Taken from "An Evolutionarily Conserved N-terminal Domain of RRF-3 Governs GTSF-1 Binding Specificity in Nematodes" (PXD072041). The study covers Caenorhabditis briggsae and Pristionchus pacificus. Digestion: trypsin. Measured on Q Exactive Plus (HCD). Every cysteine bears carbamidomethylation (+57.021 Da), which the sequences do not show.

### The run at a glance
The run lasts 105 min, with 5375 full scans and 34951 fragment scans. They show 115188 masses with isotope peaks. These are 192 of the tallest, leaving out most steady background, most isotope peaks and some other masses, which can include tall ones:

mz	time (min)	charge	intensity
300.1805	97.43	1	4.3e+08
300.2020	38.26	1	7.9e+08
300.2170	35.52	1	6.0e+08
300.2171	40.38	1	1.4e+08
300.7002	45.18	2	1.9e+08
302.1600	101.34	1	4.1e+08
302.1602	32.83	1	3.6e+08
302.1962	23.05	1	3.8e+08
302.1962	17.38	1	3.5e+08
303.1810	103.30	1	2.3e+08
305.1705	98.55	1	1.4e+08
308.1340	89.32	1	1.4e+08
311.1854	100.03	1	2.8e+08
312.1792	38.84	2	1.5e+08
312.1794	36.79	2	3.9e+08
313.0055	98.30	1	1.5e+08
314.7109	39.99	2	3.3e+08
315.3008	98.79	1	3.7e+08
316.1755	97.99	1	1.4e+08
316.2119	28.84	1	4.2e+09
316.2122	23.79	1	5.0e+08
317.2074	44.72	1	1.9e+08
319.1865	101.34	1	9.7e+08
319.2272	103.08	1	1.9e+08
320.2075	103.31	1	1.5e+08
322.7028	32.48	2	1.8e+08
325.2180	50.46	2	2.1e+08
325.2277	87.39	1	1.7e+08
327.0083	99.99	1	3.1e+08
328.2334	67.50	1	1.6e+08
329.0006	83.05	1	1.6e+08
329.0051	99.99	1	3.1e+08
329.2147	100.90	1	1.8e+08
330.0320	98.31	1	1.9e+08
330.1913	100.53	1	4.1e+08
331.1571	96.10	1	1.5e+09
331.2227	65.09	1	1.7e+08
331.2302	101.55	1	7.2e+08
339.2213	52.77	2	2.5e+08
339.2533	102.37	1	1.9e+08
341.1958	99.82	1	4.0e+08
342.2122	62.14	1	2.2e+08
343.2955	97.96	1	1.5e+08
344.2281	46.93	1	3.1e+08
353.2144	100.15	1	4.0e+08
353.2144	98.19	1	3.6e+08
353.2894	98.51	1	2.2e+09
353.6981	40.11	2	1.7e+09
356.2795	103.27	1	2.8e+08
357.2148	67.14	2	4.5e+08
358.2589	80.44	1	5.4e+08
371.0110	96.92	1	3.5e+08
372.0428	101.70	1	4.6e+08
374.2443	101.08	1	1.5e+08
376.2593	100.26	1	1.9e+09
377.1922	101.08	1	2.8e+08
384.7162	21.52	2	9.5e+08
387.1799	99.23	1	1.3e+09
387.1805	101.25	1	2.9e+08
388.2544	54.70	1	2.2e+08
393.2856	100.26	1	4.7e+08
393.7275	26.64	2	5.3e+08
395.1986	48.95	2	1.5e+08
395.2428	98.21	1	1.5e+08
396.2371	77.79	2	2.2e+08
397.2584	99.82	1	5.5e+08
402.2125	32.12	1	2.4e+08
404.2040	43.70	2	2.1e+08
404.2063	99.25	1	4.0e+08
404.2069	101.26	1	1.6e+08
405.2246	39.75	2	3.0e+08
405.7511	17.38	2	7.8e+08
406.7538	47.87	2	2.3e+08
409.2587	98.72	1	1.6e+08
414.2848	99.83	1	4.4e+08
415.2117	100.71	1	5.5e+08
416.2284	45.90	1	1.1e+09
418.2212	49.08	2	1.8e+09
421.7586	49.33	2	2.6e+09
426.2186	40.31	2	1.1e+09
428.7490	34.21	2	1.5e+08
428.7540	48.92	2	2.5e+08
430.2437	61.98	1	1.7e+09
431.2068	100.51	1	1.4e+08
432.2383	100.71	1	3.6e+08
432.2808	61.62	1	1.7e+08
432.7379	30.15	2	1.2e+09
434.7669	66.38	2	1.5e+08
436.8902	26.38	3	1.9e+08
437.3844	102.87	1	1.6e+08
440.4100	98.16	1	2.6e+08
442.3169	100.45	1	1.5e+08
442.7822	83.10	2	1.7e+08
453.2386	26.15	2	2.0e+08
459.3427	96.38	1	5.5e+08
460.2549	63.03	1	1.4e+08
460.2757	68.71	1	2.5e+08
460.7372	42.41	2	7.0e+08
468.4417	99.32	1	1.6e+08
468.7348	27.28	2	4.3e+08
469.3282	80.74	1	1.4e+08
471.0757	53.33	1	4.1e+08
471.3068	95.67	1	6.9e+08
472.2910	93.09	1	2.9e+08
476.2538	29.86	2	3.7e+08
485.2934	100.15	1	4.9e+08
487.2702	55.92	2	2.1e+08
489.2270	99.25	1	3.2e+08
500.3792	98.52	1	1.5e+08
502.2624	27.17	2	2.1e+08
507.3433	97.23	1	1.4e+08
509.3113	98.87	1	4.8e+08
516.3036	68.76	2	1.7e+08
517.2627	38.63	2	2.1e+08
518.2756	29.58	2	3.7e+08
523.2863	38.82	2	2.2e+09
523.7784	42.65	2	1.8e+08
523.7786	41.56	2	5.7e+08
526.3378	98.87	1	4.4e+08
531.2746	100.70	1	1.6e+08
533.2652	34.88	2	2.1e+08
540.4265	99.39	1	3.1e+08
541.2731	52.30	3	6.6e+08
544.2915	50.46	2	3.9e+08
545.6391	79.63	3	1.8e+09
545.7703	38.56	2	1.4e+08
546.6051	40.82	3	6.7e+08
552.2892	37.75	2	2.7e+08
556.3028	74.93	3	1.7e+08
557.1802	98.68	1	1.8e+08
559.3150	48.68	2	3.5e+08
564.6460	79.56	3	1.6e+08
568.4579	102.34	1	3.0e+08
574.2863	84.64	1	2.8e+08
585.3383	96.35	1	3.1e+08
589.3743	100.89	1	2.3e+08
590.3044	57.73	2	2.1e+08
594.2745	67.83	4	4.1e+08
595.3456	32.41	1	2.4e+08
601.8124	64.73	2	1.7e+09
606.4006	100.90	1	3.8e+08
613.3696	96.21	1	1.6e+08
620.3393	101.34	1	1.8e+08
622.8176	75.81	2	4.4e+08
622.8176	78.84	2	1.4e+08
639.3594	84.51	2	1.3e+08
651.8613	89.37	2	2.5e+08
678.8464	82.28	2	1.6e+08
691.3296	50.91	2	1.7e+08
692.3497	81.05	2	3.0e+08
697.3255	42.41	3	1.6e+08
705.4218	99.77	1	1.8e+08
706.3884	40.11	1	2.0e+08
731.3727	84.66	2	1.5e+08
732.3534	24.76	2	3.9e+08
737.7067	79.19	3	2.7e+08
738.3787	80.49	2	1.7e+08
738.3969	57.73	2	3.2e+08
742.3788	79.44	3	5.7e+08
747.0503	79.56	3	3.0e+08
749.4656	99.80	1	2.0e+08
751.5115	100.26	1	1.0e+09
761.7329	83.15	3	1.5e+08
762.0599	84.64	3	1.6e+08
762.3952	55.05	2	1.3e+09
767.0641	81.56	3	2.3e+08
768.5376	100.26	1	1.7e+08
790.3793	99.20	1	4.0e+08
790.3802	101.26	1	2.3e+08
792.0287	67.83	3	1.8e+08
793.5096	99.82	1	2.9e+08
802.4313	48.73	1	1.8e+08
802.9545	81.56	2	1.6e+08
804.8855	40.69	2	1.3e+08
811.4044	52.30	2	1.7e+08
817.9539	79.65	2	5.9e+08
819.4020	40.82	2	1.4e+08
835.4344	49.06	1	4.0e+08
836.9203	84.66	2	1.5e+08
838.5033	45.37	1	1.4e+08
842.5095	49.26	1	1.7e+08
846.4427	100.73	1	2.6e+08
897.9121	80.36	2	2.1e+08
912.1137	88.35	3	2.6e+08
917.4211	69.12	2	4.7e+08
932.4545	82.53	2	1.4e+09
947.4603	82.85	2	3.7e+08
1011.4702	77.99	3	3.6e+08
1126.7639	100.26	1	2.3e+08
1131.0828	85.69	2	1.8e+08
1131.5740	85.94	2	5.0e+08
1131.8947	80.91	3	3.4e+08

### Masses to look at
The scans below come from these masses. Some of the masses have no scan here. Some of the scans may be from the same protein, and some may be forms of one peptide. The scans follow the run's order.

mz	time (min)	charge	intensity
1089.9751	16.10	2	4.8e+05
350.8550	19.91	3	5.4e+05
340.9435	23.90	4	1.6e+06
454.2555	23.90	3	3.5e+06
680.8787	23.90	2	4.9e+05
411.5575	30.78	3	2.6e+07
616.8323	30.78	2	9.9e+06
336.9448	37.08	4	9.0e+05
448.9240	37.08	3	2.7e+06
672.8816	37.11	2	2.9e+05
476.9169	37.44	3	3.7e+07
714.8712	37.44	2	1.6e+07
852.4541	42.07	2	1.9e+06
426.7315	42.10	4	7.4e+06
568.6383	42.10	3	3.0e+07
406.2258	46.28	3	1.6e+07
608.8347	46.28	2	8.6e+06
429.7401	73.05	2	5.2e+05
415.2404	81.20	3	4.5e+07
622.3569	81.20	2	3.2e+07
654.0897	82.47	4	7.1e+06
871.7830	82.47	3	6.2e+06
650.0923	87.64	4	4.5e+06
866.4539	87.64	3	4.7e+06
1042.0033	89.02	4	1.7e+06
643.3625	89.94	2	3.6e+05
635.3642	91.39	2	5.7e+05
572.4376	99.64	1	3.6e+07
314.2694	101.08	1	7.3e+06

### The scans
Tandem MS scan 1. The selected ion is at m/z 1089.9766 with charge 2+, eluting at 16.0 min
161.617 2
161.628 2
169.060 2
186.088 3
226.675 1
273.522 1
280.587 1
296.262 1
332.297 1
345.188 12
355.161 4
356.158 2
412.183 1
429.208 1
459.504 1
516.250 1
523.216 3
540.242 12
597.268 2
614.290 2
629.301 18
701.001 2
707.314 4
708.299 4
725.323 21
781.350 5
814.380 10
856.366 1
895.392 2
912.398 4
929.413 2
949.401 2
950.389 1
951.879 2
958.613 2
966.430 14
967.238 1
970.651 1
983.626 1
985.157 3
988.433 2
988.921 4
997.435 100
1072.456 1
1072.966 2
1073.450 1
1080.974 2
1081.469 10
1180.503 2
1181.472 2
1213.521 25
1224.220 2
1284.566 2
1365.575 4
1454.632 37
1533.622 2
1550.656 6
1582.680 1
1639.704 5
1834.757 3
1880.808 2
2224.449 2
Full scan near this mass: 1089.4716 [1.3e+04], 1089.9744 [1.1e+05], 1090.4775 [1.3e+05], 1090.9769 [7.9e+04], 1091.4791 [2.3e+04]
Labelled peaks: no ion series assigned
Peptide: no confident match

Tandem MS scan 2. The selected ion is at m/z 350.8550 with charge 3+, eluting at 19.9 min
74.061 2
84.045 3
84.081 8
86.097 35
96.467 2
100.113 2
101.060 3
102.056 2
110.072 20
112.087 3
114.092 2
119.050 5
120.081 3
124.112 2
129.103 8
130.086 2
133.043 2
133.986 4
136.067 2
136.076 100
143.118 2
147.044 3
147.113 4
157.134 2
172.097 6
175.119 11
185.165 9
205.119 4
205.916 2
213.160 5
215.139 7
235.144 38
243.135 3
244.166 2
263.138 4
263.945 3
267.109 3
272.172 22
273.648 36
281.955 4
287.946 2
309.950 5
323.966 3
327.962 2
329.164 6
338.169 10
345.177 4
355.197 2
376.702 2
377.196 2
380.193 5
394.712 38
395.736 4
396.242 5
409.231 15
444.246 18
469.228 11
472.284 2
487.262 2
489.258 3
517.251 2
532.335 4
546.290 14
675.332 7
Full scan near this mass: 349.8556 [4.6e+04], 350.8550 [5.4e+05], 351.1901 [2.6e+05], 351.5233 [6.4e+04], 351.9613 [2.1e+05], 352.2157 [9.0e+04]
Labelled peaks: no ion series assigned
Peptide: no reliable match

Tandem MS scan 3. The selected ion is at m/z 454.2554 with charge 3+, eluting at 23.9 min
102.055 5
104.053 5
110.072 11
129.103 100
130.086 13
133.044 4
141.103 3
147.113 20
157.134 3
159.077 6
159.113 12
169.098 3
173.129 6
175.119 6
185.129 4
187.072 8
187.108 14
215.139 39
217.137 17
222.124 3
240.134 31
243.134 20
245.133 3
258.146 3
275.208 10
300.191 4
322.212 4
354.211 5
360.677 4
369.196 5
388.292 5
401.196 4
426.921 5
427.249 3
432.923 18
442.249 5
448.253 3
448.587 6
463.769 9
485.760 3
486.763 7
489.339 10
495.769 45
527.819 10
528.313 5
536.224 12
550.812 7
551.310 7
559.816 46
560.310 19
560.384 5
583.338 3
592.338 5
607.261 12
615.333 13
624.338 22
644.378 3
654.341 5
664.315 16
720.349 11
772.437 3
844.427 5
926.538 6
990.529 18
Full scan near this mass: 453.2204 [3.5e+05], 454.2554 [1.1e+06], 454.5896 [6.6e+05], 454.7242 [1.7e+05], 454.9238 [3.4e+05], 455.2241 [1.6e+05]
Labelled peaks: 147.11 y1, 275.21 y2, 388.29 y3, 489.34 y4, 354.21 y6^2+, 990.53 y9, 495.77 y9^2+, 559.82 y10^2+, 624.34 y11^2+, 243.13 b2, 654.34 b6, 401.20 b7^2+, 129.10 y1-H2O, 130.09 y1-NH3, 322.21 y6-CH4SO^2+, 926.54 y9-CH4SO, 463.77 y9-CH4SO^2+, 486.76 y9-H2O^2+, 527.82 y10-CH4SO^2+, 550.81 y10-H2O^2+, 592.34 y11-CH4SO^2+, 615.33 y11-H2O^2+, 215.14 a2, 432.92 precursor-CH4SO^3+, 448.25 precursor-H2O^3+, 141.10 internal PA-CO, 159.08 internal AD-CO, 169.10 internal PA, 187.07 internal AD, 240.13 internal EK-H2O, 258.15 internal EK, 102.06 E immonium, 104.05 M immonium, 551.31 y10-H2O^2+ isotope
Peptide: LEKPADM[+15.9949]ATIKK - very strong, 99%

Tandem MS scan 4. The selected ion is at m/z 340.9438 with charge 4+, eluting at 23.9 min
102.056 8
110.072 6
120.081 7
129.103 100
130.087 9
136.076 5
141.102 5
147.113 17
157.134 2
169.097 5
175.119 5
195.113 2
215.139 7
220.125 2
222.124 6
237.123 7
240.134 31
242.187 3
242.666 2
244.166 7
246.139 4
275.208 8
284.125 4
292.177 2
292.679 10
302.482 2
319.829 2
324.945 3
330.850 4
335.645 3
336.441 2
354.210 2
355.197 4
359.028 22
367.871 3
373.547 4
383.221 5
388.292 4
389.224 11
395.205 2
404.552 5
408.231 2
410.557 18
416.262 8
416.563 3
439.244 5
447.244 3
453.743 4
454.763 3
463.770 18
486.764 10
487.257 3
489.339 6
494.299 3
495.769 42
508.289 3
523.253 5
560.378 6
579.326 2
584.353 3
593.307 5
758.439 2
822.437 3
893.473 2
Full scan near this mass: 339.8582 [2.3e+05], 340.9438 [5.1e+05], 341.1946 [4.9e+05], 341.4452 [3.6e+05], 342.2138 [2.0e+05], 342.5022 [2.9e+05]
The same neutral mass as scan 3, at another charge and at about the same time. The peaks in common include scan 3's y1, y2, y3, y4, y6^2+ and y9^2+.
Labelled peaks: 147.11 y1, 275.21 y2, 388.29 y3, 489.34 y4, 560.38 y5, 354.21 y6^2+, 822.44 y7, 893.47 y8, 447.24 y8^2+, 495.77 y9^2+, 330.85 y9^3+, 373.55 y10^3+, 416.56 y11^3+, 129.10 y1-H2O, 130.09 y1-NH3, 758.44 y7-CH4SO, 463.77 y9-CH4SO^2+, 486.76 y9-H2O^2+, 487.26 y9-NH3^2+, 215.14 a2, 324.95 precursor-CH4SO^4+, 336.44 precursor-H2O^4+, 284.13 internal PAD, 355.20 internal EKP, 102.06 E immonium
Peptide: LEKPADM[+15.9949]ATIKK - very strong, 99%

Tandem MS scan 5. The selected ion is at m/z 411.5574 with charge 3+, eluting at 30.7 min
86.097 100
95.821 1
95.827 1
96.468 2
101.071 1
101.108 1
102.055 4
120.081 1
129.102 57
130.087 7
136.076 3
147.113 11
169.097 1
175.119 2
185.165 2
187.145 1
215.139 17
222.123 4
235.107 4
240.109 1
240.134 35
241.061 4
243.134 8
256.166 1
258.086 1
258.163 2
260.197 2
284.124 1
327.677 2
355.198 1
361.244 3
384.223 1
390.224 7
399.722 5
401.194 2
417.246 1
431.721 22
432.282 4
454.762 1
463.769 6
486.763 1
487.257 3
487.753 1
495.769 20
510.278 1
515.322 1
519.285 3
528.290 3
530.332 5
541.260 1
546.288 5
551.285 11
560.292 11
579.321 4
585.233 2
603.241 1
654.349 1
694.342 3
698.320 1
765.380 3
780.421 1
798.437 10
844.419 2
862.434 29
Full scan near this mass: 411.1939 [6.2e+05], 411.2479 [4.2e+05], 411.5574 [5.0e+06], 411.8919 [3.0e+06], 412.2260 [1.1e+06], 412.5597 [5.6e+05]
Compared with scan 3, the neutral mass is about 128.09 Da lighter. Shared peaks include that scan's b2, b6, b7^2+ and y1. Moved by the same mass, divided by the ion's charge: scan 3's y3 to 260.20 (y2 here), y4 to 361.24 (y3 here), y9 to 862.43 (y8 here), y9^2+ to 431.72 (y8^2+ here), y10^2+ to 495.77 (y9^2+ here).
Labelled peaks: 147.11 y1, 260.20 y2, 361.24 y3, 432.28 y4, 579.32 y5, 694.34 y6, 765.38 y7, 862.43 y8, 431.72 y8^2+, 495.77 y9^2+, 560.29 y10^2+, 243.13 b2, 654.35 b6, 327.68 b6^2+, 401.19 b7^2+, 129.10 y1-H2O, 130.09 y1-NH3, 515.32 y5-CH4SO, 798.44 y8-CH4SO, 844.42 y8-H2O, 399.72 y8-CH4SO^2+, 463.77 y9-CH4SO^2+, 486.76 y9-H2O^2+, 487.26 y9-NH3^2+, 528.29 y10-CH4SO^2+, 551.29 y10-H2O^2+, 215.14 a2, 390.22 precursor-CH4SO^3+, 169.10 internal PA, 284.12 internal PAD, 355.20 internal EKP, 603.24 internal PADM[+15.9949]AT, 86.10 L/I immonium, 101.11 K immonium, 102.06 E immonium
Peptide: LEKPADM[+15.9949]ATIK - very strong, 99%

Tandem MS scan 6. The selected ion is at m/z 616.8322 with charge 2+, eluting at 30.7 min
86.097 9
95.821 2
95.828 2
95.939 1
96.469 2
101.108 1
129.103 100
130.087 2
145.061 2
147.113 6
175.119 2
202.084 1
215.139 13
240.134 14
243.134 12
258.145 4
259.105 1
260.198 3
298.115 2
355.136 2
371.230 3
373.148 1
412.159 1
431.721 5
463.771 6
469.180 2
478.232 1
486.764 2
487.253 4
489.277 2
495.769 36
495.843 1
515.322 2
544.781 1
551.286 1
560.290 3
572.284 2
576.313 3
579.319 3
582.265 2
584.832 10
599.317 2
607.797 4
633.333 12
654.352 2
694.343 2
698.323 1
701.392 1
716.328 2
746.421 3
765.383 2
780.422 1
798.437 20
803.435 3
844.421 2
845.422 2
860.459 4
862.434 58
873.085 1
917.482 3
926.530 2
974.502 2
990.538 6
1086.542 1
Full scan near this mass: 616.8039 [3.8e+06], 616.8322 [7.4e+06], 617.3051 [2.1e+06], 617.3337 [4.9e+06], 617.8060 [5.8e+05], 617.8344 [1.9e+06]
Same neutral mass as scan 5, at another charge and at about the same time. Shared peaks include scan 5's y2, y5, y6, y7, y8, y8^2+, y9^2+ and y10^2+.
Labelled peaks: 147.11 y1, 260.20 y2, 579.32 y5, 694.34 y6, 765.38 y7, 862.43 y8, 431.72 y8^2+, 990.54 y9, 495.77 y9^2+, 560.29 y10^2+, 243.13 b2, 371.23 b3, 654.35 b6, 1086.54 b10, 129.10 y1-H2O, 130.09 y1-NH3, 515.32 y5-CH4SO, 798.44 y8-CH4SO, 844.42 y8-H2O, 926.53 y9-CH4SO, 463.77 y9-CH4SO^2+, 486.76 y9-H2O^2+, 487.25 y9-NH3^2+, 551.29 y10-H2O^2+, 478.23 b9-H2O^2+, 215.14 a2, 584.83 precursor-CH4SO^2+, 240.13 internal EK-H2O, 258.15 internal EK, 86.10 L/I immonium, 101.11 K immonium
Peptide: LEKPADM[+15.9949]ATIK - very strong, 99%

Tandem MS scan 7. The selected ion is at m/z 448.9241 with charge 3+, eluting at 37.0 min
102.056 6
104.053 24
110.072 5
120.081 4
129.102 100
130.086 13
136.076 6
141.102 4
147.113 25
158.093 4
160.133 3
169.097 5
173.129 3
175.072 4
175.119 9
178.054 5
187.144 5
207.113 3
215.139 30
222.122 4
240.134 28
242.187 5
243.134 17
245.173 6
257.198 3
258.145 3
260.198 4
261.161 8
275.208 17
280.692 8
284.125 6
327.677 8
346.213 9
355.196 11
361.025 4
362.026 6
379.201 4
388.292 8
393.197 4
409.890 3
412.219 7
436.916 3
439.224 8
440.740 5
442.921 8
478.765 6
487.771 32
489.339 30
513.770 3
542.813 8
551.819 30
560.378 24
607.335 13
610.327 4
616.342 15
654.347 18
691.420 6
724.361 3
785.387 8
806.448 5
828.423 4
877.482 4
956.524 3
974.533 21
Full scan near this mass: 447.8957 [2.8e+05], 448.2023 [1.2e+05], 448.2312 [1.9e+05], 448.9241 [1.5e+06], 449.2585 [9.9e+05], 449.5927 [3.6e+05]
Against scan 3, this peptide measures about 15.99 Da lighter. Recurring here: that scan's b2, b6, y1, y2, y3 and y4. Shifted by that mass, divided by the ion's charge: scan 3's b7^2+ to 393.20, y6^2+ to 346.21, y9 to 974.53, y9^2+ to 487.77, y10^2+ to 551.82.
Labelled peaks: 147.11 y1, 275.21 y2, 388.29 y3, 489.34 y4, 245.17 y4^2+, 560.38 y5, 280.69 y5^2+, 691.42 y6, 346.21 y6^2+, 806.45 y7, 877.48 y8, 974.53 y9, 487.77 y9^2+, 551.82 y10^2+, 616.34 y11^2+, 243.13 b2, 654.35 b6, 327.68 b6^2+, 785.39 b7, 393.20 b7^2+, 129.10 y1-H2O, 130.09 y1-NH3, 257.20 y2-H2O, 956.52 y9-H2O, 478.77 y9-H2O^2+, 542.81 y10-H2O^2+, 607.34 y11-H2O^2+, 261.16 b5-H2O^2+, 215.14 a2, 442.92 precursor-H2O^3+, 141.10 internal PA-CO, 169.10 internal PA, 240.13 internal EK-H2O, 242.19 internal IK, 258.15 internal EK, 284.13 internal PAD, 355.20 internal EKP, 412.22 internal KPAD, 102.06 E immonium, 104.05 M immonium
Peptide: LEKPADMATIKK - very strong, 99%

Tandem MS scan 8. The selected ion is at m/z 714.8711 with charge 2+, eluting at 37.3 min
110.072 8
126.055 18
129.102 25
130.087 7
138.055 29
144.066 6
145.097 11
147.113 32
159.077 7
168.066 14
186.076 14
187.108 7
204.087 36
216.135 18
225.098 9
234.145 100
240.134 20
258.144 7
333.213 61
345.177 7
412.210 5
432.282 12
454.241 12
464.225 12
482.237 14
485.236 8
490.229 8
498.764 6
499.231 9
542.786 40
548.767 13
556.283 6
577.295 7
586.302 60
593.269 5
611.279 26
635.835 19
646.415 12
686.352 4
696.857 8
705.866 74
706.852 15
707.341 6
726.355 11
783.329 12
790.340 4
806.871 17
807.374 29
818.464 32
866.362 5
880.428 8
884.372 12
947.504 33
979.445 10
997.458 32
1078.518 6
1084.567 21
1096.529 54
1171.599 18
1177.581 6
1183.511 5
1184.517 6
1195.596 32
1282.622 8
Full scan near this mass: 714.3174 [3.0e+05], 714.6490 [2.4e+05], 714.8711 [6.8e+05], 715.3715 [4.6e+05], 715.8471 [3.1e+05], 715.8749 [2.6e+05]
Labelled peaks: 147.11 y1, 234.15 y2, 333.21 y3, 432.28 y4, 646.42 y6, 818.46 y8, 947.50 y9, 1084.57 y10, 542.79 y10^2+, 1171.60 y11, 586.30 y11^2+, 635.84 y12^2+, 159.08 b2, 258.14 b3, 345.18 b4, 482.24 b5, 611.28 b6, 783.33 b8, 884.37 b9, 997.46 b10, 499.23 b10^2+, 1096.53 b11, 548.77 b11^2+, 1195.60 b12, 1282.62 b13, 129.10 y1-H2O, 130.09 y1-NH3, 216.14 y2-H2O, 577.30 y11-H2O^2+, 240.13 b3-H2O, 464.23 b5-H2O, 593.27 b6-H2O, 866.36 b9-H2O, 979.45 b10-H2O, 490.23 b10-H2O^2+, 1078.52 b11-H2O, 1177.58 b12-H2O, 454.24 a5, 705.87 precursor-H2O^2+, 187.11 internal VS, 225.10 internal SH, 110.07 H immonium
Peptide: GTVSHEGDTLVVSK - very strong, 99%

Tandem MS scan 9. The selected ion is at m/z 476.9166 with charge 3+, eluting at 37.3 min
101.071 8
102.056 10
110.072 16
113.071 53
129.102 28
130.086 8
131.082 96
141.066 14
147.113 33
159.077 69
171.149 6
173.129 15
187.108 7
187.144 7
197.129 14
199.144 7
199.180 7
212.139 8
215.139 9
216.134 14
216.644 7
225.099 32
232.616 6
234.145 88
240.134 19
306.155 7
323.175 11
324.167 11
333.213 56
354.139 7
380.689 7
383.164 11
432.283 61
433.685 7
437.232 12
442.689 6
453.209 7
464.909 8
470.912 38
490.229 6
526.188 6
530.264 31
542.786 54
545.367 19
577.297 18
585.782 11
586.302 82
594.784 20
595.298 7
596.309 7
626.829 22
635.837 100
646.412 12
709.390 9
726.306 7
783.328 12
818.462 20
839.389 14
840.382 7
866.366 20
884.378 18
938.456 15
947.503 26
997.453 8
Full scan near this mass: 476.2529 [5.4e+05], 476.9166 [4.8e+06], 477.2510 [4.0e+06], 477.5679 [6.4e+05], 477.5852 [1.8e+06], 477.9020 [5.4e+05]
The same neutral mass as scan 8, in a different charge state and at about the same time. Shared peaks include that scan's y3, y4, y6, y8, y9, y10^2+, y11^2+ and y12^2+.
Labelled peaks: 147.11 y1, 234.15 y2, 333.21 y3, 432.28 y4, 216.64 y4^2+, 545.37 y5, 646.41 y6, 818.46 y8, 947.50 y9, 542.79 y10^2+, 586.30 y11^2+, 635.84 y12^2+, 159.08 b2, 783.33 b8, 884.38 b9, 442.69 b9^2+, 997.45 b10, 129.10 y1-H2O, 130.09 y1-NH3, 216.13 y2-H2O, 577.30 y11-H2O^2+, 626.83 y12-H2O^2+, 141.07 b2-H2O, 240.13 b3-H2O, 232.62 b5-H2O^2+, 383.16 b8-H2O^2+, 866.37 b9-H2O, 433.69 b9-H2O^2+, 490.23 b10-H2O^2+, 131.08 a2, 470.91 precursor-H2O^3+, 171.15 internal VV-CO, 187.11 internal VS, 187.14 internal TL-CO, 197.13 internal TL-H2O, 199.14 internal VV, 215.14 internal TL, 225.10 internal SH, 306.16 internal VSH-H2O, 324.17 internal VSH, 354.14 internal SHE, 453.21 internal VSHE, 102.06 E immonium, 110.07 H immonium
Peptide: GTVSHEGDTLVVSK - very strong, 99%

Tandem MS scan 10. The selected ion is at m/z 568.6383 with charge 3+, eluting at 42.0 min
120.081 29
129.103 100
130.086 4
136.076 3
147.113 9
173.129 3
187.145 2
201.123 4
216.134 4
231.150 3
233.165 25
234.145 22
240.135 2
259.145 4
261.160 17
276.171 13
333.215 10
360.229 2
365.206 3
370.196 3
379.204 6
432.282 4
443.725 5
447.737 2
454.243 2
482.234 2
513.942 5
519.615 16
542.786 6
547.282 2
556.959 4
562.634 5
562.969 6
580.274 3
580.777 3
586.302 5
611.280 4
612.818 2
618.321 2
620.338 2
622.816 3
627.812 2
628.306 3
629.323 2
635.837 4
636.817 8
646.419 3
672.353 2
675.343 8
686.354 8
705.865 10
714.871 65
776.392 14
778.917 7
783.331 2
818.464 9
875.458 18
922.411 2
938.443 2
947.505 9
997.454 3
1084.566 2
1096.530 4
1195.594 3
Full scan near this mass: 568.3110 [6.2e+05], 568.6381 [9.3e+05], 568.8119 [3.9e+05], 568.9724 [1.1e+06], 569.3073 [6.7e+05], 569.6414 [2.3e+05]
Against scan 9, the neutral mass is about 275.17 Da heavier. The peaks in common include that scan's y3, y4, y6, y8, y9, y10^2+, y11^2+ and y12^2+. Moved by the same mass, divided by the ion's charge: scan 9's b9^2+ to 580.27 (b11^2+ here).
Labelled peaks: 147.11 y1, 234.15 y2, 333.22 y3, 432.28 y4, 646.42 y6, 818.46 y8, 947.51 y9, 1084.57 y10, 542.79 y10^2+, 586.30 y11^2+, 635.84 y12^2+, 714.87 y14^2+, 778.92 y15^2+, 519.62 y15^3+, 276.17 b2, 620.34 b6, 379.20 b7^2+, 443.73 b8^2+, 580.27 b11^2+, 636.82 b12^2+, 686.35 b13^2+, 129.10 y1-H2O, 130.09 y1-NH3, 216.13 y2-H2O, 705.87 y14-H2O^2+, 259.15 b2-NH3, 370.20 b7-H2O^2+, 627.81 b12-H2O^2+, 628.31 b12-NH3^2+, 562.63 precursor-H2O^3+, 173.13 internal TV-CO, 201.12 internal TV, 120.08 F immonium, 562.97 precursor-H2O^3+ isotope, 580.78 b11^2+ isotope
Peptide: FKGTVSHEGDTLVVSK - very strong, 99%

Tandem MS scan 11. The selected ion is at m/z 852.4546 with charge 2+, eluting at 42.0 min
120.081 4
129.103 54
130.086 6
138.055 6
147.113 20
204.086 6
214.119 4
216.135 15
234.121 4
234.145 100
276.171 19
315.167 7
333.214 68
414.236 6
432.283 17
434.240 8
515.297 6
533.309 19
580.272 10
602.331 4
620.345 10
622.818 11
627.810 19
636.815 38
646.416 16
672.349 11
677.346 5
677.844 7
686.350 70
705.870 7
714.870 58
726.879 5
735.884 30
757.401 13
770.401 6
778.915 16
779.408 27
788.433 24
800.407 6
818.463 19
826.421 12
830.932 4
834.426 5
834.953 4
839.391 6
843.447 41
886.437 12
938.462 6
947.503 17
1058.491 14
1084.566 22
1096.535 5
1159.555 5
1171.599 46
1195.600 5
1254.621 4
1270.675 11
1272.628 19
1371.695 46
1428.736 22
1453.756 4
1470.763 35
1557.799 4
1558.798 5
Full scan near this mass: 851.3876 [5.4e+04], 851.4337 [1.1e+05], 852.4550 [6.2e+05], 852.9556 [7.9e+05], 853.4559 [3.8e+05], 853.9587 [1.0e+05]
Same neutral mass as scan 10, in a different charge state and at about the same time. Shared peaks include that scan's y3, y4, y6, y8, y9, y10, y14^2+ and y15^2+.
Labelled peaks: 147.11 y1, 234.15 y2, 333.21 y3, 432.28 y4, 646.42 y6, 818.46 y8, 947.50 y9, 1084.57 y10, 1171.60 y11, 1270.68 y12, 1428.74 y14, 714.87 y14^2+, 778.92 y15^2+, 276.17 b2, 434.24 b4, 533.31 b5, 620.35 b6, 757.40 b7, 886.44 b8, 1058.49 b10, 580.27 b11^2+, 1272.63 b12, 636.82 b12^2+, 1371.70 b13, 686.35 b13^2+, 1470.76 b14, 735.88 b14^2+, 1557.80 b15, 129.10 y1-H2O, 130.09 y1-NH3, 216.14 y2-H2O, 705.87 y14-H2O^2+, 515.30 b5-H2O, 602.33 b6-H2O, 1254.62 b12-H2O, 627.81 b12-H2O^2+, 677.35 b13-H2O^2+, 726.88 b14-H2O^2+, 770.40 b15-H2O^2+, 843.45 precursor-H2O^2+, 120.08 F immonium, 677.84 b13-H2O^2+ isotope, 1558.80 b15 isotope
Peptide: FKGTVSHEGDTLVVSK - very strong, 99%

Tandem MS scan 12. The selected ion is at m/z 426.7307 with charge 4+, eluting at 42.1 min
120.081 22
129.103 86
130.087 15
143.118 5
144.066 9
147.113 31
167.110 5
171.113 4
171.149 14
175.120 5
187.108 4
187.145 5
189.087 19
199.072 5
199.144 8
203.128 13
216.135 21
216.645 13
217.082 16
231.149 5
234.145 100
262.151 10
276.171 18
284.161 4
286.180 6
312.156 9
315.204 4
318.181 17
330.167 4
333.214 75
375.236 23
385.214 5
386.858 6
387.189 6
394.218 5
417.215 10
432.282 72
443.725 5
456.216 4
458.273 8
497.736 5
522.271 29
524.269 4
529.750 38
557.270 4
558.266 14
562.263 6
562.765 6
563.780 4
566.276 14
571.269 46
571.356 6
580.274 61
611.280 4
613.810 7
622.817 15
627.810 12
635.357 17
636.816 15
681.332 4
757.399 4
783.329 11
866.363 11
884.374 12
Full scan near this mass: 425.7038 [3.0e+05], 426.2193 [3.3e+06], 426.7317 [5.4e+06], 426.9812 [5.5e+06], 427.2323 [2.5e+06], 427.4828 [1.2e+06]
Same neutral mass as scan 10, at another charge and at about the same time. The peaks in common include that scan's b2, b8^2+, b11^2+, b12^2+, y1, y2, y3 and y4.
Labelled peaks: 147.11 y1, 234.15 y2, 333.21 y3, 167.11 y3^2+, 432.28 y4, 216.65 y4^2+, 276.17 b2, 757.40 b7, 443.73 b8^2+, 529.75 b10^2+, 580.27 b11^2+, 387.19 b11^3+, 636.82 b12^2+, 129.10 y1-H2O, 130.09 y1-NH3, 216.14 y2-H2O, 315.20 y3-H2O, 417.22 b4-NH3, 571.27 b11-H2O^2+, 627.81 b12-H2O^2+, 171.15 internal VV-CO, 187.11 internal VS, 189.09 internal DT-CO, 199.07 internal DT-H2O, 199.14 internal VV, 217.08 internal DT, 312.16 internal DTL-H2O, 330.17 internal DTL, 120.08 F immonium
Peptide: FKGTVSHEGDTLVVSK - very strong, 99%

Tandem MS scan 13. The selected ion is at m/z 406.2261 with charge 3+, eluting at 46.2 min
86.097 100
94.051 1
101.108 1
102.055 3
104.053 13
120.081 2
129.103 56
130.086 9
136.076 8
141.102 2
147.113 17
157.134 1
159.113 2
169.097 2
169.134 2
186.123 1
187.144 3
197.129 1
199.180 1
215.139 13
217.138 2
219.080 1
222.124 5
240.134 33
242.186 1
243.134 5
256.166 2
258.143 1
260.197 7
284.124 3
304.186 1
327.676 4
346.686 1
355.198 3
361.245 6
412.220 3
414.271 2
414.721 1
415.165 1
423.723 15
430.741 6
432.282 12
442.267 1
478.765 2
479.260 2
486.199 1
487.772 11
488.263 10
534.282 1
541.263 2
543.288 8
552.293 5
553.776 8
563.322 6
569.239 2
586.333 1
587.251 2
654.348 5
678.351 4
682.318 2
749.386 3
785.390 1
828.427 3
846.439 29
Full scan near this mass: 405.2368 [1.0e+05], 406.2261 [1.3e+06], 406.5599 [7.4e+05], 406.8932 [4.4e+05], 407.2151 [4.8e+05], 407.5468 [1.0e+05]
Against scan 6, this peptide measures about 15.99 Da lighter. Recurring here: scan 6's b2, b6, y1 and y2. Moved by the same mass, divided by the ion's charge: scan 6's y5 to 563.32, y6 to 678.35, y7 to 749.39, y8 to 846.44, y8^2+ to 423.72.
Labelled peaks: 147.11 y1, 260.20 y2, 361.25 y3, 432.28 y4, 563.32 y5, 678.35 y6, 749.39 y7, 846.44 y8, 423.72 y8^2+, 487.77 y9^2+, 552.29 y10^2+, 243.13 b2, 654.35 b6, 327.68 b6^2+, 785.39 b7, 129.10 y1-H2O, 130.09 y1-NH3, 242.19 y2-H2O, 414.27 y4-H2O, 828.43 y8-H2O, 414.72 y8-H2O^2+, 478.77 y9-H2O^2+, 479.26 y9-NH3^2+, 543.29 y10-H2O^2+, 215.14 a2, 141.10 internal PA-CO, 169.10 internal PA, 240.13 internal EK-H2O, 258.14 internal EK, 284.12 internal PAD, 355.20 internal EKP, 412.22 internal KPAD, 415.17 internal PADM, 486.20 internal PADMA, 587.25 internal PADMAT, 86.10 L/I immonium, 101.11 K immonium, 102.06 E immonium, 104.05 M immonium
Peptide: LEKPADMATIK - very strong, 99%

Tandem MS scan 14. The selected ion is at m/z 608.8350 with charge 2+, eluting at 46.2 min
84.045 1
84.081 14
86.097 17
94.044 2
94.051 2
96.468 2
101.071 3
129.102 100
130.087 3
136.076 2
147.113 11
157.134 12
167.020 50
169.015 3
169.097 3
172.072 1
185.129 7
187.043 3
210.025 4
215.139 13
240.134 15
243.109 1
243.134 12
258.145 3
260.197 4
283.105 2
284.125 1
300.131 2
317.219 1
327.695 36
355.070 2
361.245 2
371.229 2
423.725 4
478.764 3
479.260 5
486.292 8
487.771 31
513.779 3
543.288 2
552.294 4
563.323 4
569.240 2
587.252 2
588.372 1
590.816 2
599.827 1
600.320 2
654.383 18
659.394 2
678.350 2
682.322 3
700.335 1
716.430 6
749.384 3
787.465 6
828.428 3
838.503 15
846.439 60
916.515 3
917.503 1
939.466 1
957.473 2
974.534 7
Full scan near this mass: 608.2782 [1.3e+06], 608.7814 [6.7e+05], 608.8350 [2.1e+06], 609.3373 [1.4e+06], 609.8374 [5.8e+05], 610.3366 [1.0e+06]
Same neutral mass as scan 13, at another charge and at about the same time. Recurring here: that scan's y3, y5, y6, y7, y8, y8^2+, y9^2+ and y10^2+.
Labelled peaks: 147.11 y1, 260.20 y2, 361.25 y3, 563.32 y5, 678.35 y6, 749.38 y7, 846.44 y8, 423.73 y8^2+, 974.53 y9, 487.77 y9^2+, 552.29 y10^2+, 243.13 b2, 371.23 b3, 957.47 b9, 129.10 y1-H2O, 130.09 y1-NH3, 828.43 y8-H2O, 478.76 y9-H2O^2+, 479.26 y9-NH3^2+, 543.29 y10-H2O^2+, 939.47 b9-H2O, 215.14 a2, 599.83 precursor-H2O^2+, 600.32 precursor-NH3^2+, 284.13 internal PAD, 587.25 internal PADMAT, 84.05 E-H2O immonium, 84.08 K-NH3 immonium, 86.10 L/I immonium
Peptide: LEKPADMATIK - very strong, 99%

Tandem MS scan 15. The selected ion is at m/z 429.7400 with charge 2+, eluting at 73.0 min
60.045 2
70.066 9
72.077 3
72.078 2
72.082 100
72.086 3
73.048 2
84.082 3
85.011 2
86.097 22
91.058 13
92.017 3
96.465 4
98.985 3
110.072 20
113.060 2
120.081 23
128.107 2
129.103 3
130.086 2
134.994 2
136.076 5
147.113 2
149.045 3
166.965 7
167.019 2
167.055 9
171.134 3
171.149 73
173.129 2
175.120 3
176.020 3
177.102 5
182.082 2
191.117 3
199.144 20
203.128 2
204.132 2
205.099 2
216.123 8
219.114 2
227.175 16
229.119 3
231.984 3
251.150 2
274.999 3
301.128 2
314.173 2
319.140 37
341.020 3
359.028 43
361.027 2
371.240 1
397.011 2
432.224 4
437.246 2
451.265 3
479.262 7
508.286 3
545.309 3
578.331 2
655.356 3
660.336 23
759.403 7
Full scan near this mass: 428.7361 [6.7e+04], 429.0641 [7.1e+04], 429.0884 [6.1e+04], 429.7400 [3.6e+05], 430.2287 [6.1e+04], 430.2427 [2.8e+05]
Labelled peaks: 182.08 y1, 319.14 y2, 432.22 y3, 545.31 y4, 660.34 y5, 759.40 y6, 199.14 b2, 314.17 b3, 301.13 y2-H2O, 171.15 a2, 227.18 internal LI, 229.12 internal DL, 251.15 internal IH, 479.26 internal DLIH, 72.08 V immonium, 86.10 L/I immonium, 110.07 H immonium, 136.08 Y immonium
Peptide: VVDLIHY - very strong, 99%

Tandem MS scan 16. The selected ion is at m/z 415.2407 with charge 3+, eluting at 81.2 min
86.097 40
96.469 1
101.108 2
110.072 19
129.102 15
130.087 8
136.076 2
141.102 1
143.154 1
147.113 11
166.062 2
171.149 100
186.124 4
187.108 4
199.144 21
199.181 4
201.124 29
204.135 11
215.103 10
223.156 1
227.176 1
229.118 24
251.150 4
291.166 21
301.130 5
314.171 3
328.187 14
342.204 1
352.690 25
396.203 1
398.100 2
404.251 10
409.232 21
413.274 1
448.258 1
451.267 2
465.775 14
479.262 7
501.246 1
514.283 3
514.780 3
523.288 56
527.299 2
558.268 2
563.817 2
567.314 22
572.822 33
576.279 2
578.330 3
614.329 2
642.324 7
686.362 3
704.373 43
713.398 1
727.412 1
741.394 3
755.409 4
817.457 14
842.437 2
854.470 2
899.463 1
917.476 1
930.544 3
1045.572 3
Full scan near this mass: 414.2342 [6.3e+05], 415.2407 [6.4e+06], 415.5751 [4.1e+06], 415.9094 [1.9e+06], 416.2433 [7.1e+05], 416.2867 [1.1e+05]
Compared with scan 15, the neutral mass is about 385.23 Da heavier. Shared peaks include scan 15's b2 and b3. Moved by the same mass: that scan's y1 to 567.31 (y5 here), y2 to 704.37 (y6 here), y3 to 817.46 (y7 here), y4 to 930.54 (y8 here), y5 to 1045.57 (y9 here).
Labelled peaks: 147.11 y1, 204.14 y2, 291.17 y3, 404.25 y4, 567.31 y5, 704.37 y6, 352.69 y6^2+, 817.46 y7, 409.23 y7^2+, 930.54 y8, 465.78 y8^2+, 1045.57 y9, 523.29 y9^2+, 572.82 y10^2+, 199.14 b2, 314.17 b3, 129.10 y1-H2O, 130.09 y1-NH3, 186.12 y2-H2O, 187.11 y2-NH3, 686.36 y6-H2O, 514.28 y9-H2O^2+, 514.78 y9-NH3^2+, 563.82 y10-H2O^2+, 171.15 a2, 199.18 internal LI-CO, 201.12 internal IS, 215.10 internal VD, 223.16 internal IH-CO, 227.18 internal LI, 229.12 internal DL, 251.15 internal IH, 301.13 internal HY, 328.19 internal VDL, 342.20 internal DLI, 479.26 internal DLIH, 501.25 internal HYIS, 527.30 internal LIHY, 86.10 L/I immonium, 101.11 K immonium, 110.07 H immonium, 136.08 Y immonium
Peptide: VVDLIHYISGK - very strong, 99%

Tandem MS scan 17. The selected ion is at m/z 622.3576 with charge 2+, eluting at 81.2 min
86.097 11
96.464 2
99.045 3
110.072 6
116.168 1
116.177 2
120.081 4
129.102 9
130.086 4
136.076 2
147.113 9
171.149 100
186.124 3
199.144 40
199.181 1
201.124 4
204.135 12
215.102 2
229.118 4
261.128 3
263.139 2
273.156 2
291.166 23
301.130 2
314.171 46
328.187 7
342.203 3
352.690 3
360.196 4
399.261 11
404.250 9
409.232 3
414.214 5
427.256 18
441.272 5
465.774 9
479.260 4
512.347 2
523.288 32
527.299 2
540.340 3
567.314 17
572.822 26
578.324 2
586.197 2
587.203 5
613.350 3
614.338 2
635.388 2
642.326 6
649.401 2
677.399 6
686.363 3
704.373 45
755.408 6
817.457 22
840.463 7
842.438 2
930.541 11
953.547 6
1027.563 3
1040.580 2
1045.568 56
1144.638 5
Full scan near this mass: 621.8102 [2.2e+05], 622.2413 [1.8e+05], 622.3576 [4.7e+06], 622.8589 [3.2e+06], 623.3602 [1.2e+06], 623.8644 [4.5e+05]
Same neutral mass as scan 16, at another charge and at about the same time. Recurring here: that scan's y6^2+, y7, y7^2+, y8, y8^2+, y9, y9^2+ and y10^2+.
Labelled peaks: 147.11 y1, 204.14 y2, 291.17 y3, 404.25 y4, 567.31 y5, 704.37 y6, 352.69 y6^2+, 817.46 y7, 409.23 y7^2+, 930.54 y8, 465.77 y8^2+, 1045.57 y9, 523.29 y9^2+, 1144.64 y10, 572.82 y10^2+, 199.14 b2, 314.17 b3, 427.26 b4, 540.34 b5, 677.40 b6, 840.46 b7, 953.55 b8, 1040.58 b9, 129.10 y1-H2O, 130.09 y1-NH3, 186.12 y2-H2O, 273.16 y3-H2O, 686.36 y6-H2O, 1027.56 y9-H2O, 171.15 a2, 399.26 a4, 512.35 a5, 649.40 a6, 613.35 precursor-H2O^2+, 201.12 internal IS, 215.10 internal VD, 229.12 internal DL, 301.13 internal HY, 328.19 internal VDL, 342.20 internal DLI, 414.21 internal IHY, 441.27 internal VDLI, 479.26 internal DLIH, 527.30 internal LIHY, 86.10 L/I immonium, 110.07 H immonium, 136.08 Y immonium
Peptide: VVDLIHYISGK - very strong, 99%

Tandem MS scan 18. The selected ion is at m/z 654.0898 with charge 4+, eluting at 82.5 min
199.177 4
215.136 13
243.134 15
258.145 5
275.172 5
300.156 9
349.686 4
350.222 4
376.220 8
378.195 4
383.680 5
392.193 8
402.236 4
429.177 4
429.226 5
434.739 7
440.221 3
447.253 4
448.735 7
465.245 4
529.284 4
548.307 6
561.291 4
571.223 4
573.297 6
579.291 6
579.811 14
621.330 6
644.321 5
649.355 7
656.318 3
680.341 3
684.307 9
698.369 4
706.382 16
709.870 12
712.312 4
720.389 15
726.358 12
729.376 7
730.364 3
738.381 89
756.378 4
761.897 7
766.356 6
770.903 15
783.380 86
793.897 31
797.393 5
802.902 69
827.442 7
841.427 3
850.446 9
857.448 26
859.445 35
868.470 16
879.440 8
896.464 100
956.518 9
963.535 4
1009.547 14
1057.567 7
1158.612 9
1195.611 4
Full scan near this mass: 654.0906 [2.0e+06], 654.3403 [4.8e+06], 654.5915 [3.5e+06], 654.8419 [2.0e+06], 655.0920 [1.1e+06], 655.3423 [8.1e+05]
Labelled peaks: 275.17 y2, 376.22 y3, 447.25 y4, 548.31 y5, 649.36 y6, 720.39 y7, 857.45 y8, 429.23 y8^2+, 956.52 y9, 1057.57 y10, 529.28 y10^2+, 1158.61 y11, 579.81 y11^2+, 709.87 y13^2+, 738.38 y14^2+, 802.90 y15^2+, 859.45 y16^2+, 573.30 y16^3+, 350.22 b3, 465.25 b4, 579.29 b5, 726.36 b6, 783.38 b7, 392.19 b7^2+, 896.46 b8, 448.74 b8^2+, 1009.55 b9, 1195.61 b11, 258.15 y2-NH3, 644.32 y12-H2O^2+, 706.38 y14-CH4SO^2+, 729.38 y14-H2O^2+, 770.90 y15-CH4SO^2+, 793.90 y15-H2O^2+, 827.44 y16-CH4SO^2+, 850.45 y16-H2O^2+, 766.36 b7-NH3, 383.68 b7-NH3^2+, 879.44 b8-NH3, 440.22 b8-NH3^2+, 561.29 b10-NH3^2+, 868.47 a8, 243.13 internal IE, 300.16 internal IEG
Peptide: VIHDNFGIIEGLM[+15.9949]TTVHATTATQK - very strong, 99%

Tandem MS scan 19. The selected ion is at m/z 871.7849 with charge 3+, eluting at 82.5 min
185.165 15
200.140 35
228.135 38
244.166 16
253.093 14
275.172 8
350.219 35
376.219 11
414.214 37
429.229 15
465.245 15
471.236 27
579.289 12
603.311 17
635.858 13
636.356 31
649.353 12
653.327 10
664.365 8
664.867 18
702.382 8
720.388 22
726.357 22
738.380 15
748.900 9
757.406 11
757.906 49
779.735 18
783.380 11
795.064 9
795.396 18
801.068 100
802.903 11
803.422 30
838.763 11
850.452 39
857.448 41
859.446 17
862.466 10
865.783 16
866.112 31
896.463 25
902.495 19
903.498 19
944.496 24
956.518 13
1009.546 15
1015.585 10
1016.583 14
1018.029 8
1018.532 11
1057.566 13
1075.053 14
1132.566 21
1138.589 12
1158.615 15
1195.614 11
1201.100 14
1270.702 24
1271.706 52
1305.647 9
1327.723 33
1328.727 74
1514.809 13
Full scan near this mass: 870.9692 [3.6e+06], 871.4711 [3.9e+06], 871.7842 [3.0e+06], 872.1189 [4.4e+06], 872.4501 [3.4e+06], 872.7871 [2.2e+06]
Same neutral mass as scan 18, at another charge and at about the same time. Shared peaks include scan 18's y8, y8^2+, y9, y10, y11, y14^2+, y15^2+ and y16^2+.
Labelled peaks: 275.17 y2, 376.22 y3, 649.35 y6, 720.39 y7, 857.45 y8, 429.23 y8^2+, 956.52 y9, 1057.57 y10, 1158.62 y11, 1305.65 y12, 653.33 y12^2+, 738.38 y14^2+, 802.90 y15^2+, 859.45 y16^2+, 944.50 y18^2+, 1018.03 y19^2+, 1075.05 y20^2+, 1132.57 y21^2+, 1201.10 y22^2+, 801.07 y22^3+, 838.76 y23^3+, 350.22 b3, 465.25 b4, 579.29 b5, 726.36 b6, 783.38 b7, 896.46 b8, 1009.55 b9, 1138.59 b10, 1195.61 b11, 702.38 y7-H2O, 185.17 a2, 850.45 precursor-CH4SO^3+, 865.78 precursor-H2O^3+, 866.11 precursor-NH3^3+, 253.09 internal HD, 1018.53 y19^2+ isotope
Peptide: VIHDNFGIIEGLM[+15.9949]TTVHATTATQK - very strong, 99%

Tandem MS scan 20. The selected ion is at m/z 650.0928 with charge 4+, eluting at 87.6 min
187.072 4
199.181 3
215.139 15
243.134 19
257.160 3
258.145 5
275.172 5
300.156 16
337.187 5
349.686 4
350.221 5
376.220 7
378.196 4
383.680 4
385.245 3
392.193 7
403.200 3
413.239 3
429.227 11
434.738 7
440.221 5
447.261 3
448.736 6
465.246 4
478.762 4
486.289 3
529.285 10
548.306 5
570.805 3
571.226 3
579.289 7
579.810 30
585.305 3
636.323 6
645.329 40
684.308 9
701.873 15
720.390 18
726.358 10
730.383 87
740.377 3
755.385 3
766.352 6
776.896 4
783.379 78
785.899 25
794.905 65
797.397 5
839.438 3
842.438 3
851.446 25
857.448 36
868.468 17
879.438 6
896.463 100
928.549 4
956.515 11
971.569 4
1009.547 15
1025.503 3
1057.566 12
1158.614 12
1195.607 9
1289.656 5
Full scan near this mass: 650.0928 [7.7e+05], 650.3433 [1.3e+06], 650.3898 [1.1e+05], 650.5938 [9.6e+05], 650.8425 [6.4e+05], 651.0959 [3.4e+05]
Against scan 18, the neutral mass is about 15.99 Da lighter. The peaks in common include scan 18's y7, y8, y8^2+, y9, y10, y10^2+, y11 and y11^2+. Shifted by that mass, divided by the ion's charge: scan 18's y13^2+ to 701.87, y14^2+ to 730.38, y15^2+ to 794.91, y16^2+ to 851.45.
Labelled peaks: 275.17 y2, 376.22 y3, 447.26 y4, 548.31 y5, 720.39 y7, 857.45 y8, 429.23 y8^2+, 956.52 y9, 478.76 y9^2+, 1057.57 y10, 529.29 y10^2+, 1158.61 y11, 579.81 y11^2+, 1289.66 y12, 645.33 y12^2+, 701.87 y13^2+, 730.38 y14^2+, 794.91 y15^2+, 851.45 y16^2+, 350.22 b3, 465.25 b4, 579.29 b5, 726.36 b6, 783.38 b7, 392.19 b7^2+, 896.46 b8, 448.74 b8^2+, 1009.55 b9, 1195.61 b11, 257.16 y2-H2O, 258.15 y2-NH3, 839.44 y8-H2O, 570.81 y11-H2O^2+, 636.32 y12-H2O^2+, 785.90 y15-H2O^2+, 842.44 y16-H2O^2+, 766.35 b7-NH3, 383.68 b7-NH3^2+, 879.44 b8-NH3, 440.22 b8-NH3^2+, 755.39 a7, 868.47 a8, 187.07 internal EG, 215.14 internal IE-CO, 243.13 internal IE, 300.16 internal IEG, 403.20 internal GLMT, 413.24 internal GIIE
Peptide: VIHDNFGIIEGLMTTVHATTATQK - very strong, 99%

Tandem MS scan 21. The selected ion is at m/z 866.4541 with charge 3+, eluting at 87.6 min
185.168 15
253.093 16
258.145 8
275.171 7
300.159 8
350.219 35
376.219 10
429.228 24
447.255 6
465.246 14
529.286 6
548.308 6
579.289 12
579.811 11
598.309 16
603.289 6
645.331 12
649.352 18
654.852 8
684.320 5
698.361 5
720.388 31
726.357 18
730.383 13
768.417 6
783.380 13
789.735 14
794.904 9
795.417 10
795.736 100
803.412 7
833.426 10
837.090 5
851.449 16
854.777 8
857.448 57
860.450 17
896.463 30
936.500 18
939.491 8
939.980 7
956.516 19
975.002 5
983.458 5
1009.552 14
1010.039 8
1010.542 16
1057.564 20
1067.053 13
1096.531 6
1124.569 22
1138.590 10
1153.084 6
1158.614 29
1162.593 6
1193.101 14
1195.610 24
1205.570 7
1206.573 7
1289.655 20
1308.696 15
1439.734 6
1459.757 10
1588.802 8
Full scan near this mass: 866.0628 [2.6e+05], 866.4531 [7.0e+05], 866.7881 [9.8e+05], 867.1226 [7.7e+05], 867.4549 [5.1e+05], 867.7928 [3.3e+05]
Same neutral mass as scan 20, at another charge and at about the same time. Recurring here: scan 20's y10^2+, y11, y11^2+, y12, y12^2+, y14^2+, y15^2+ and y16^2+.
Labelled peaks: 275.17 y2, 376.22 y3, 447.26 y4, 548.31 y5, 649.35 y6, 720.39 y7, 857.45 y8, 429.23 y8^2+, 956.52 y9, 1057.56 y10, 529.29 y10^2+, 1158.61 y11, 579.81 y11^2+, 1289.66 y12, 645.33 y12^2+, 1459.76 y14, 730.38 y14^2+, 1588.80 y15, 794.90 y15^2+, 851.45 y16^2+, 936.50 y18^2+, 1010.04 y19^2+, 1067.05 y20^2+, 1124.57 y21^2+, 1193.10 y22^2+, 795.74 y22^3+, 833.43 y23^3+, 350.22 b3, 465.25 b4, 579.29 b5, 726.36 b6, 783.38 b7, 896.46 b8, 1009.55 b9, 1138.59 b10, 1195.61 b11, 598.31 b11^2+, 1308.70 b12, 654.85 b12^2+, 1439.73 b13, 939.49 b17^2+, 975.00 b18^2+, 258.15 y2-NH3, 1153.08 b22-H2O^2+, 185.17 a2, 698.36 a6, 860.45 precursor-H2O^3+, 253.09 internal HD, 1010.54 y19^2+ isotope
Peptide: VIHDNFGIIEGLMTTVHATTATQK - very strong, 99%

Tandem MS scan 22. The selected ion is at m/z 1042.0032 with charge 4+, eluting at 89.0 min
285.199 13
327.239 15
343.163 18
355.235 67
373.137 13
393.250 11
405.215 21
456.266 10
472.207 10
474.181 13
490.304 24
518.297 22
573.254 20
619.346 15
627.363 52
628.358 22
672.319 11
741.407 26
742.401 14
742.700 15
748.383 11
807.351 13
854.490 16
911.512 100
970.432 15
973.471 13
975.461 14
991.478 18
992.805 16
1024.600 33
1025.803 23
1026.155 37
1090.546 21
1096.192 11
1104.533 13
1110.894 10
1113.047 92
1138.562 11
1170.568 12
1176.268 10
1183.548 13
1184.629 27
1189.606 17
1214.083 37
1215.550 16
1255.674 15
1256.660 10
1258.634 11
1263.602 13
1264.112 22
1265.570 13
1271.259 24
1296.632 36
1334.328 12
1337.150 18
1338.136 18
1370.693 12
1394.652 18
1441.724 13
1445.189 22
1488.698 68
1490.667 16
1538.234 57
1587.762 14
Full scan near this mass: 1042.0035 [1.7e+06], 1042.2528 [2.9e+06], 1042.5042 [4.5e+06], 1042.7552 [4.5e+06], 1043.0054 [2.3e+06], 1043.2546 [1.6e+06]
Labelled peaks: 393.25 y3, 627.36 y5, 741.41 y6, 854.49 y7, 911.51 y8, 456.27 y8^2+, 1024.60 y9, 1184.63 y10, 1255.67 y11, 1370.69 y12, 1441.72 y13, 1113.05 y20^2+, 1170.57 y21^2+, 1214.08 y22^2+, 1263.60 y23^2+, 1337.15 y24^2+, 1394.65 y25^2+, 1445.19 y26^2+, 1488.70 y27^2+, 992.81 y27^3+, 1538.23 y28^2+, 1587.76 y29^2+, 355.24 b4, 518.30 b5, 619.35 b6, 748.38 b7, 991.48 b9, 1090.55 b10, 1189.61 b11, 1104.53 y20-NH3^2+, 973.47 b9-H2O, 1258.63 b12-H2O, 1296.63 b24-NH3^2+, 327.24 a4, 490.30 a5, 343.16 internal DQV, 373.14 internal EDQ, 472.21 internal EDQV, 474.18 internal TEDQ, 1264.11 y23^2+ isotope
Peptide: GILAYTEDQVVSTDFVSDPHSSIFDADACIGLNPHFVK - very strong, 99%

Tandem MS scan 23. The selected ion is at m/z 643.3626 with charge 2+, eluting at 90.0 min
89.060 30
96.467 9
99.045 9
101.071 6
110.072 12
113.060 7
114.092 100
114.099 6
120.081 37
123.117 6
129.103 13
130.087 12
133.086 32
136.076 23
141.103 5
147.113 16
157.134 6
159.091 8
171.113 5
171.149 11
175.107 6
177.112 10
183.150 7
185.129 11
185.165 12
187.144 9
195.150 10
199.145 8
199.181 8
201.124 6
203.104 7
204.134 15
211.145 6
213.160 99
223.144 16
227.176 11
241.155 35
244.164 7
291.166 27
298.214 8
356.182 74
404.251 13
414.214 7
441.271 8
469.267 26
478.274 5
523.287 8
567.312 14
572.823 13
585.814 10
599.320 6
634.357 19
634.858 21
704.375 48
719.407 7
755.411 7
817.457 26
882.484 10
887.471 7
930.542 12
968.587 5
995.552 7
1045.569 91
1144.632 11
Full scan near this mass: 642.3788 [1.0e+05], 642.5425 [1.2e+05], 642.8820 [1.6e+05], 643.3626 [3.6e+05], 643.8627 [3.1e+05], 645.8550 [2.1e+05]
Relative to scan 17, the neutral mass is about 42.01 Da heavier. The peaks in common include scan 17's y5, y6, y7, y8, y9, y9^2+, y10 and y10^2+. Moved by the same mass: scan 17's b2 to 241.16, b3 to 356.18, b4 to 469.27, b6 to 719.41, b8 to 995.55.
Labelled peaks: 147.11 y1, 204.13 y2, 291.17 y3, 404.25 y4, 567.31 y5, 704.38 y6, 817.46 y7, 930.54 y8, 1045.57 y9, 523.29 y9^2+, 1144.63 y10, 572.82 y10^2+, 241.16 b2, 356.18 b3, 469.27 b4, 719.41 b6, 995.55 b8, 129.10 y1-H2O, 130.09 y1-NH3, 223.14 b2-H2O, 114.09 a1, 213.16 a2, 441.27 a4, 634.36 precursor-H2O^2+, 199.18 internal LI-CO, 201.12 internal IS, 227.18 internal LI, 414.21 internal IHY, 110.07 H immonium, 136.08 Y immonium, 634.86 precursor-H2O^2+ isotope
Peptide: [+42.0106]-VVDLIHYISGK - strong, 85%

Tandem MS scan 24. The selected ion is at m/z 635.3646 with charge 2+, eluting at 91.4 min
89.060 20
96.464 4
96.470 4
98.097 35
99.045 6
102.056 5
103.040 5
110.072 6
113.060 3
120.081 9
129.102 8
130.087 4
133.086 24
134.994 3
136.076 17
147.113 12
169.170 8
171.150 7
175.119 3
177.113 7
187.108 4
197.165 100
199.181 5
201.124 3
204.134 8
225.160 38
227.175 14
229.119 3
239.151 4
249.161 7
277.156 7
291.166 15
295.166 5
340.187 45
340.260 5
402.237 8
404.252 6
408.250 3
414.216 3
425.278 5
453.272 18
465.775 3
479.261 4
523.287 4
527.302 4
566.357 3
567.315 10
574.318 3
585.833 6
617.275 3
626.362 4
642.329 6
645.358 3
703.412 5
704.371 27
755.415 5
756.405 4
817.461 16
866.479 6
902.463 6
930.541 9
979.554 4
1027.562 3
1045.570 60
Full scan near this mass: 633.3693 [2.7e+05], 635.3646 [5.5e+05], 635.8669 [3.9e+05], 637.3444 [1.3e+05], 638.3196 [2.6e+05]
Labelled peaks: 147.11 y1, 204.13 y2, 291.17 y3, 404.25 y4, 567.32 y5, 704.37 y6, 817.46 y7, 930.54 y8, 465.78 y8^2+, 1045.57 y9, 523.29 y9^2+, 225.16 b2, 340.19 b3, 453.27 b4, 566.36 b5, 703.41 b6, 866.48 b7, 979.55 b8, 129.10 y1-H2O, 130.09 y1-NH3, 187.11 y2-NH3, 1027.56 y9-H2O, 98.10 a1, 197.17 a2, 425.28 a4, 626.36 precursor-H2O^2+, 199.18 internal LI-CO, 201.12 internal IS, 227.18 internal LI, 229.12 internal DL, 249.16 internal YI-CO, 277.16 internal YI, 414.22 internal IHY, 479.26 internal DLIH, 527.30 internal LIHY, 110.07 H immonium, 136.08 Y immonium
Peptide: [+26.0157]-VVDLIHYISGK - very weak, 35%

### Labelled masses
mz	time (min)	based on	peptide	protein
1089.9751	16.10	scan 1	not assigned	-
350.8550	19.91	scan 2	not assigned	-
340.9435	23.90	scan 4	LEKPADM[+15.9949]ATIKK	Glyceraldehyde-3-phosphate dehydrogenase (A0A2A6CVU0)
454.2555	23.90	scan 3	LEKPADM[+15.9949]ATIKK	Glyceraldehyde-3-phosphate dehydrogenase (A0A2A6CVU0)
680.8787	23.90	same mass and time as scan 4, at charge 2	LEKPADM[+15.9949]ATIKK	Glyceraldehyde-3-phosphate dehydrogenase (A0A2A6CVU0)
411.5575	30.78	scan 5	LEKPADM[+15.9949]ATIK	Glyceraldehyde-3-phosphate dehydrogenase (A0A2A6CVU0)
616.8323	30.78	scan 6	LEKPADM[+15.9949]ATIK	Glyceraldehyde-3-phosphate dehydrogenase (A0A2A6CVU0)
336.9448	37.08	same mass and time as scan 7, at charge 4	LEKPADMATIKK	Glyceraldehyde-3-phosphate dehydrogenase (A0A2A6CVU0)
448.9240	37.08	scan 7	LEKPADMATIKK	Glyceraldehyde-3-phosphate dehydrogenase (A0A2A6CVU0)
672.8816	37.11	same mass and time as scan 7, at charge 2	LEKPADMATIKK	Glyceraldehyde-3-phosphate dehydrogenase (A0A2A6CVU0)
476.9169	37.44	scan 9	GTVSHEGDTLVVSK	Glyceraldehyde-3-phosphate dehydrogenase (A0A2A6CVU0)
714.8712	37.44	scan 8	GTVSHEGDTLVVSK	Glyceraldehyde-3-phosphate dehydrogenase (A0A2A6CVU0)
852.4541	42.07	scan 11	FKGTVSHEGDTLVVSK	Glyceraldehyde-3-phosphate dehydrogenase (A0A2A6CVU0)
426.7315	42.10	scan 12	FKGTVSHEGDTLVVSK	Glyceraldehyde-3-phosphate dehydrogenase (A0A2A6CVU0)
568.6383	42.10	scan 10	FKGTVSHEGDTLVVSK	Glyceraldehyde-3-phosphate dehydrogenase (A0A2A6CVU0)
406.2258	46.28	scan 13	LEKPADMATIK	Glyceraldehyde-3-phosphate dehydrogenase (A0A2A6CVU0)
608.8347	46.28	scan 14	LEKPADMATIK	Glyceraldehyde-3-phosphate dehydrogenase (A0A2A6CVU0)
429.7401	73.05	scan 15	VVDLIHY	Glyceraldehyde-3-phosphate dehydrogenase (A0A2A6CVU0)
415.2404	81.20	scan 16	VVDLIHYISGK	Glyceraldehyde-3-phosphate dehydrogenase (A0A2A6CVU0)
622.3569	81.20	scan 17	VVDLIHYISGK	Glyceraldehyde-3-phosphate dehydrogenase (A0A2A6CVU0)
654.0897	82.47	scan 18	VIHDNFGIIEGLM[+15.9949]TTVHATTATQK	Glyceraldehyde-3-phosphate dehydrogenase (A0A2A6CVU0)
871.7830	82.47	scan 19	VIHDNFGIIEGLM[+15.9949]TTVHATTATQK	Glyceraldehyde-3-phosphate dehydrogenase (A0A2A6CVU0)
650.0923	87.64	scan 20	VIHDNFGIIEGLMTTVHATTATQK	Glyceraldehyde-3-phosphate dehydrogenase (A0A2A6CVU0)
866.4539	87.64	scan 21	VIHDNFGIIEGLMTTVHATTATQK	Glyceraldehyde-3-phosphate dehydrogenase (A0A2A6CVU0)
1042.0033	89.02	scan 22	GILAYTEDQVVSTDFVSDPHSSIFDADACIGLNPHFVK	Glyceraldehyde-3-phosphate dehydrogenase (A0A2A6CVU0)
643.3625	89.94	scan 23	[+42.0106]-VVDLIHYISGK	Glyceraldehyde-3-phosphate dehydrogenase (A0A2A6CVU0)
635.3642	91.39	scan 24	[+26.0157]-VVDLIHYISGK (only a guess)	Glyceraldehyde-3-phosphate dehydrogenase (A0A2A6CVU0), if the peptide is right
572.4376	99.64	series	probably an ethoxylated polymer, in a series 44.026 Da apart in neutral mass	-
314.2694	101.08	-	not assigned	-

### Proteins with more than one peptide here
- Scans 3, 4, 5, 6, 7, 8, 9, 10, 11, 12, 13, 14, 15, 16, 17, 18, 19, 20, 21, 22 and 23: 8 peptides of Glyceraldehyde-3-phosphate dehydrogenase (WBGene00102337, A0A2A6CVU0, Pristionchus pacificus). These scans cover residues 56-71, 169-192, 255-266, 278-315 and 330-340 of its 340 residues. Scan 24 may belong here too.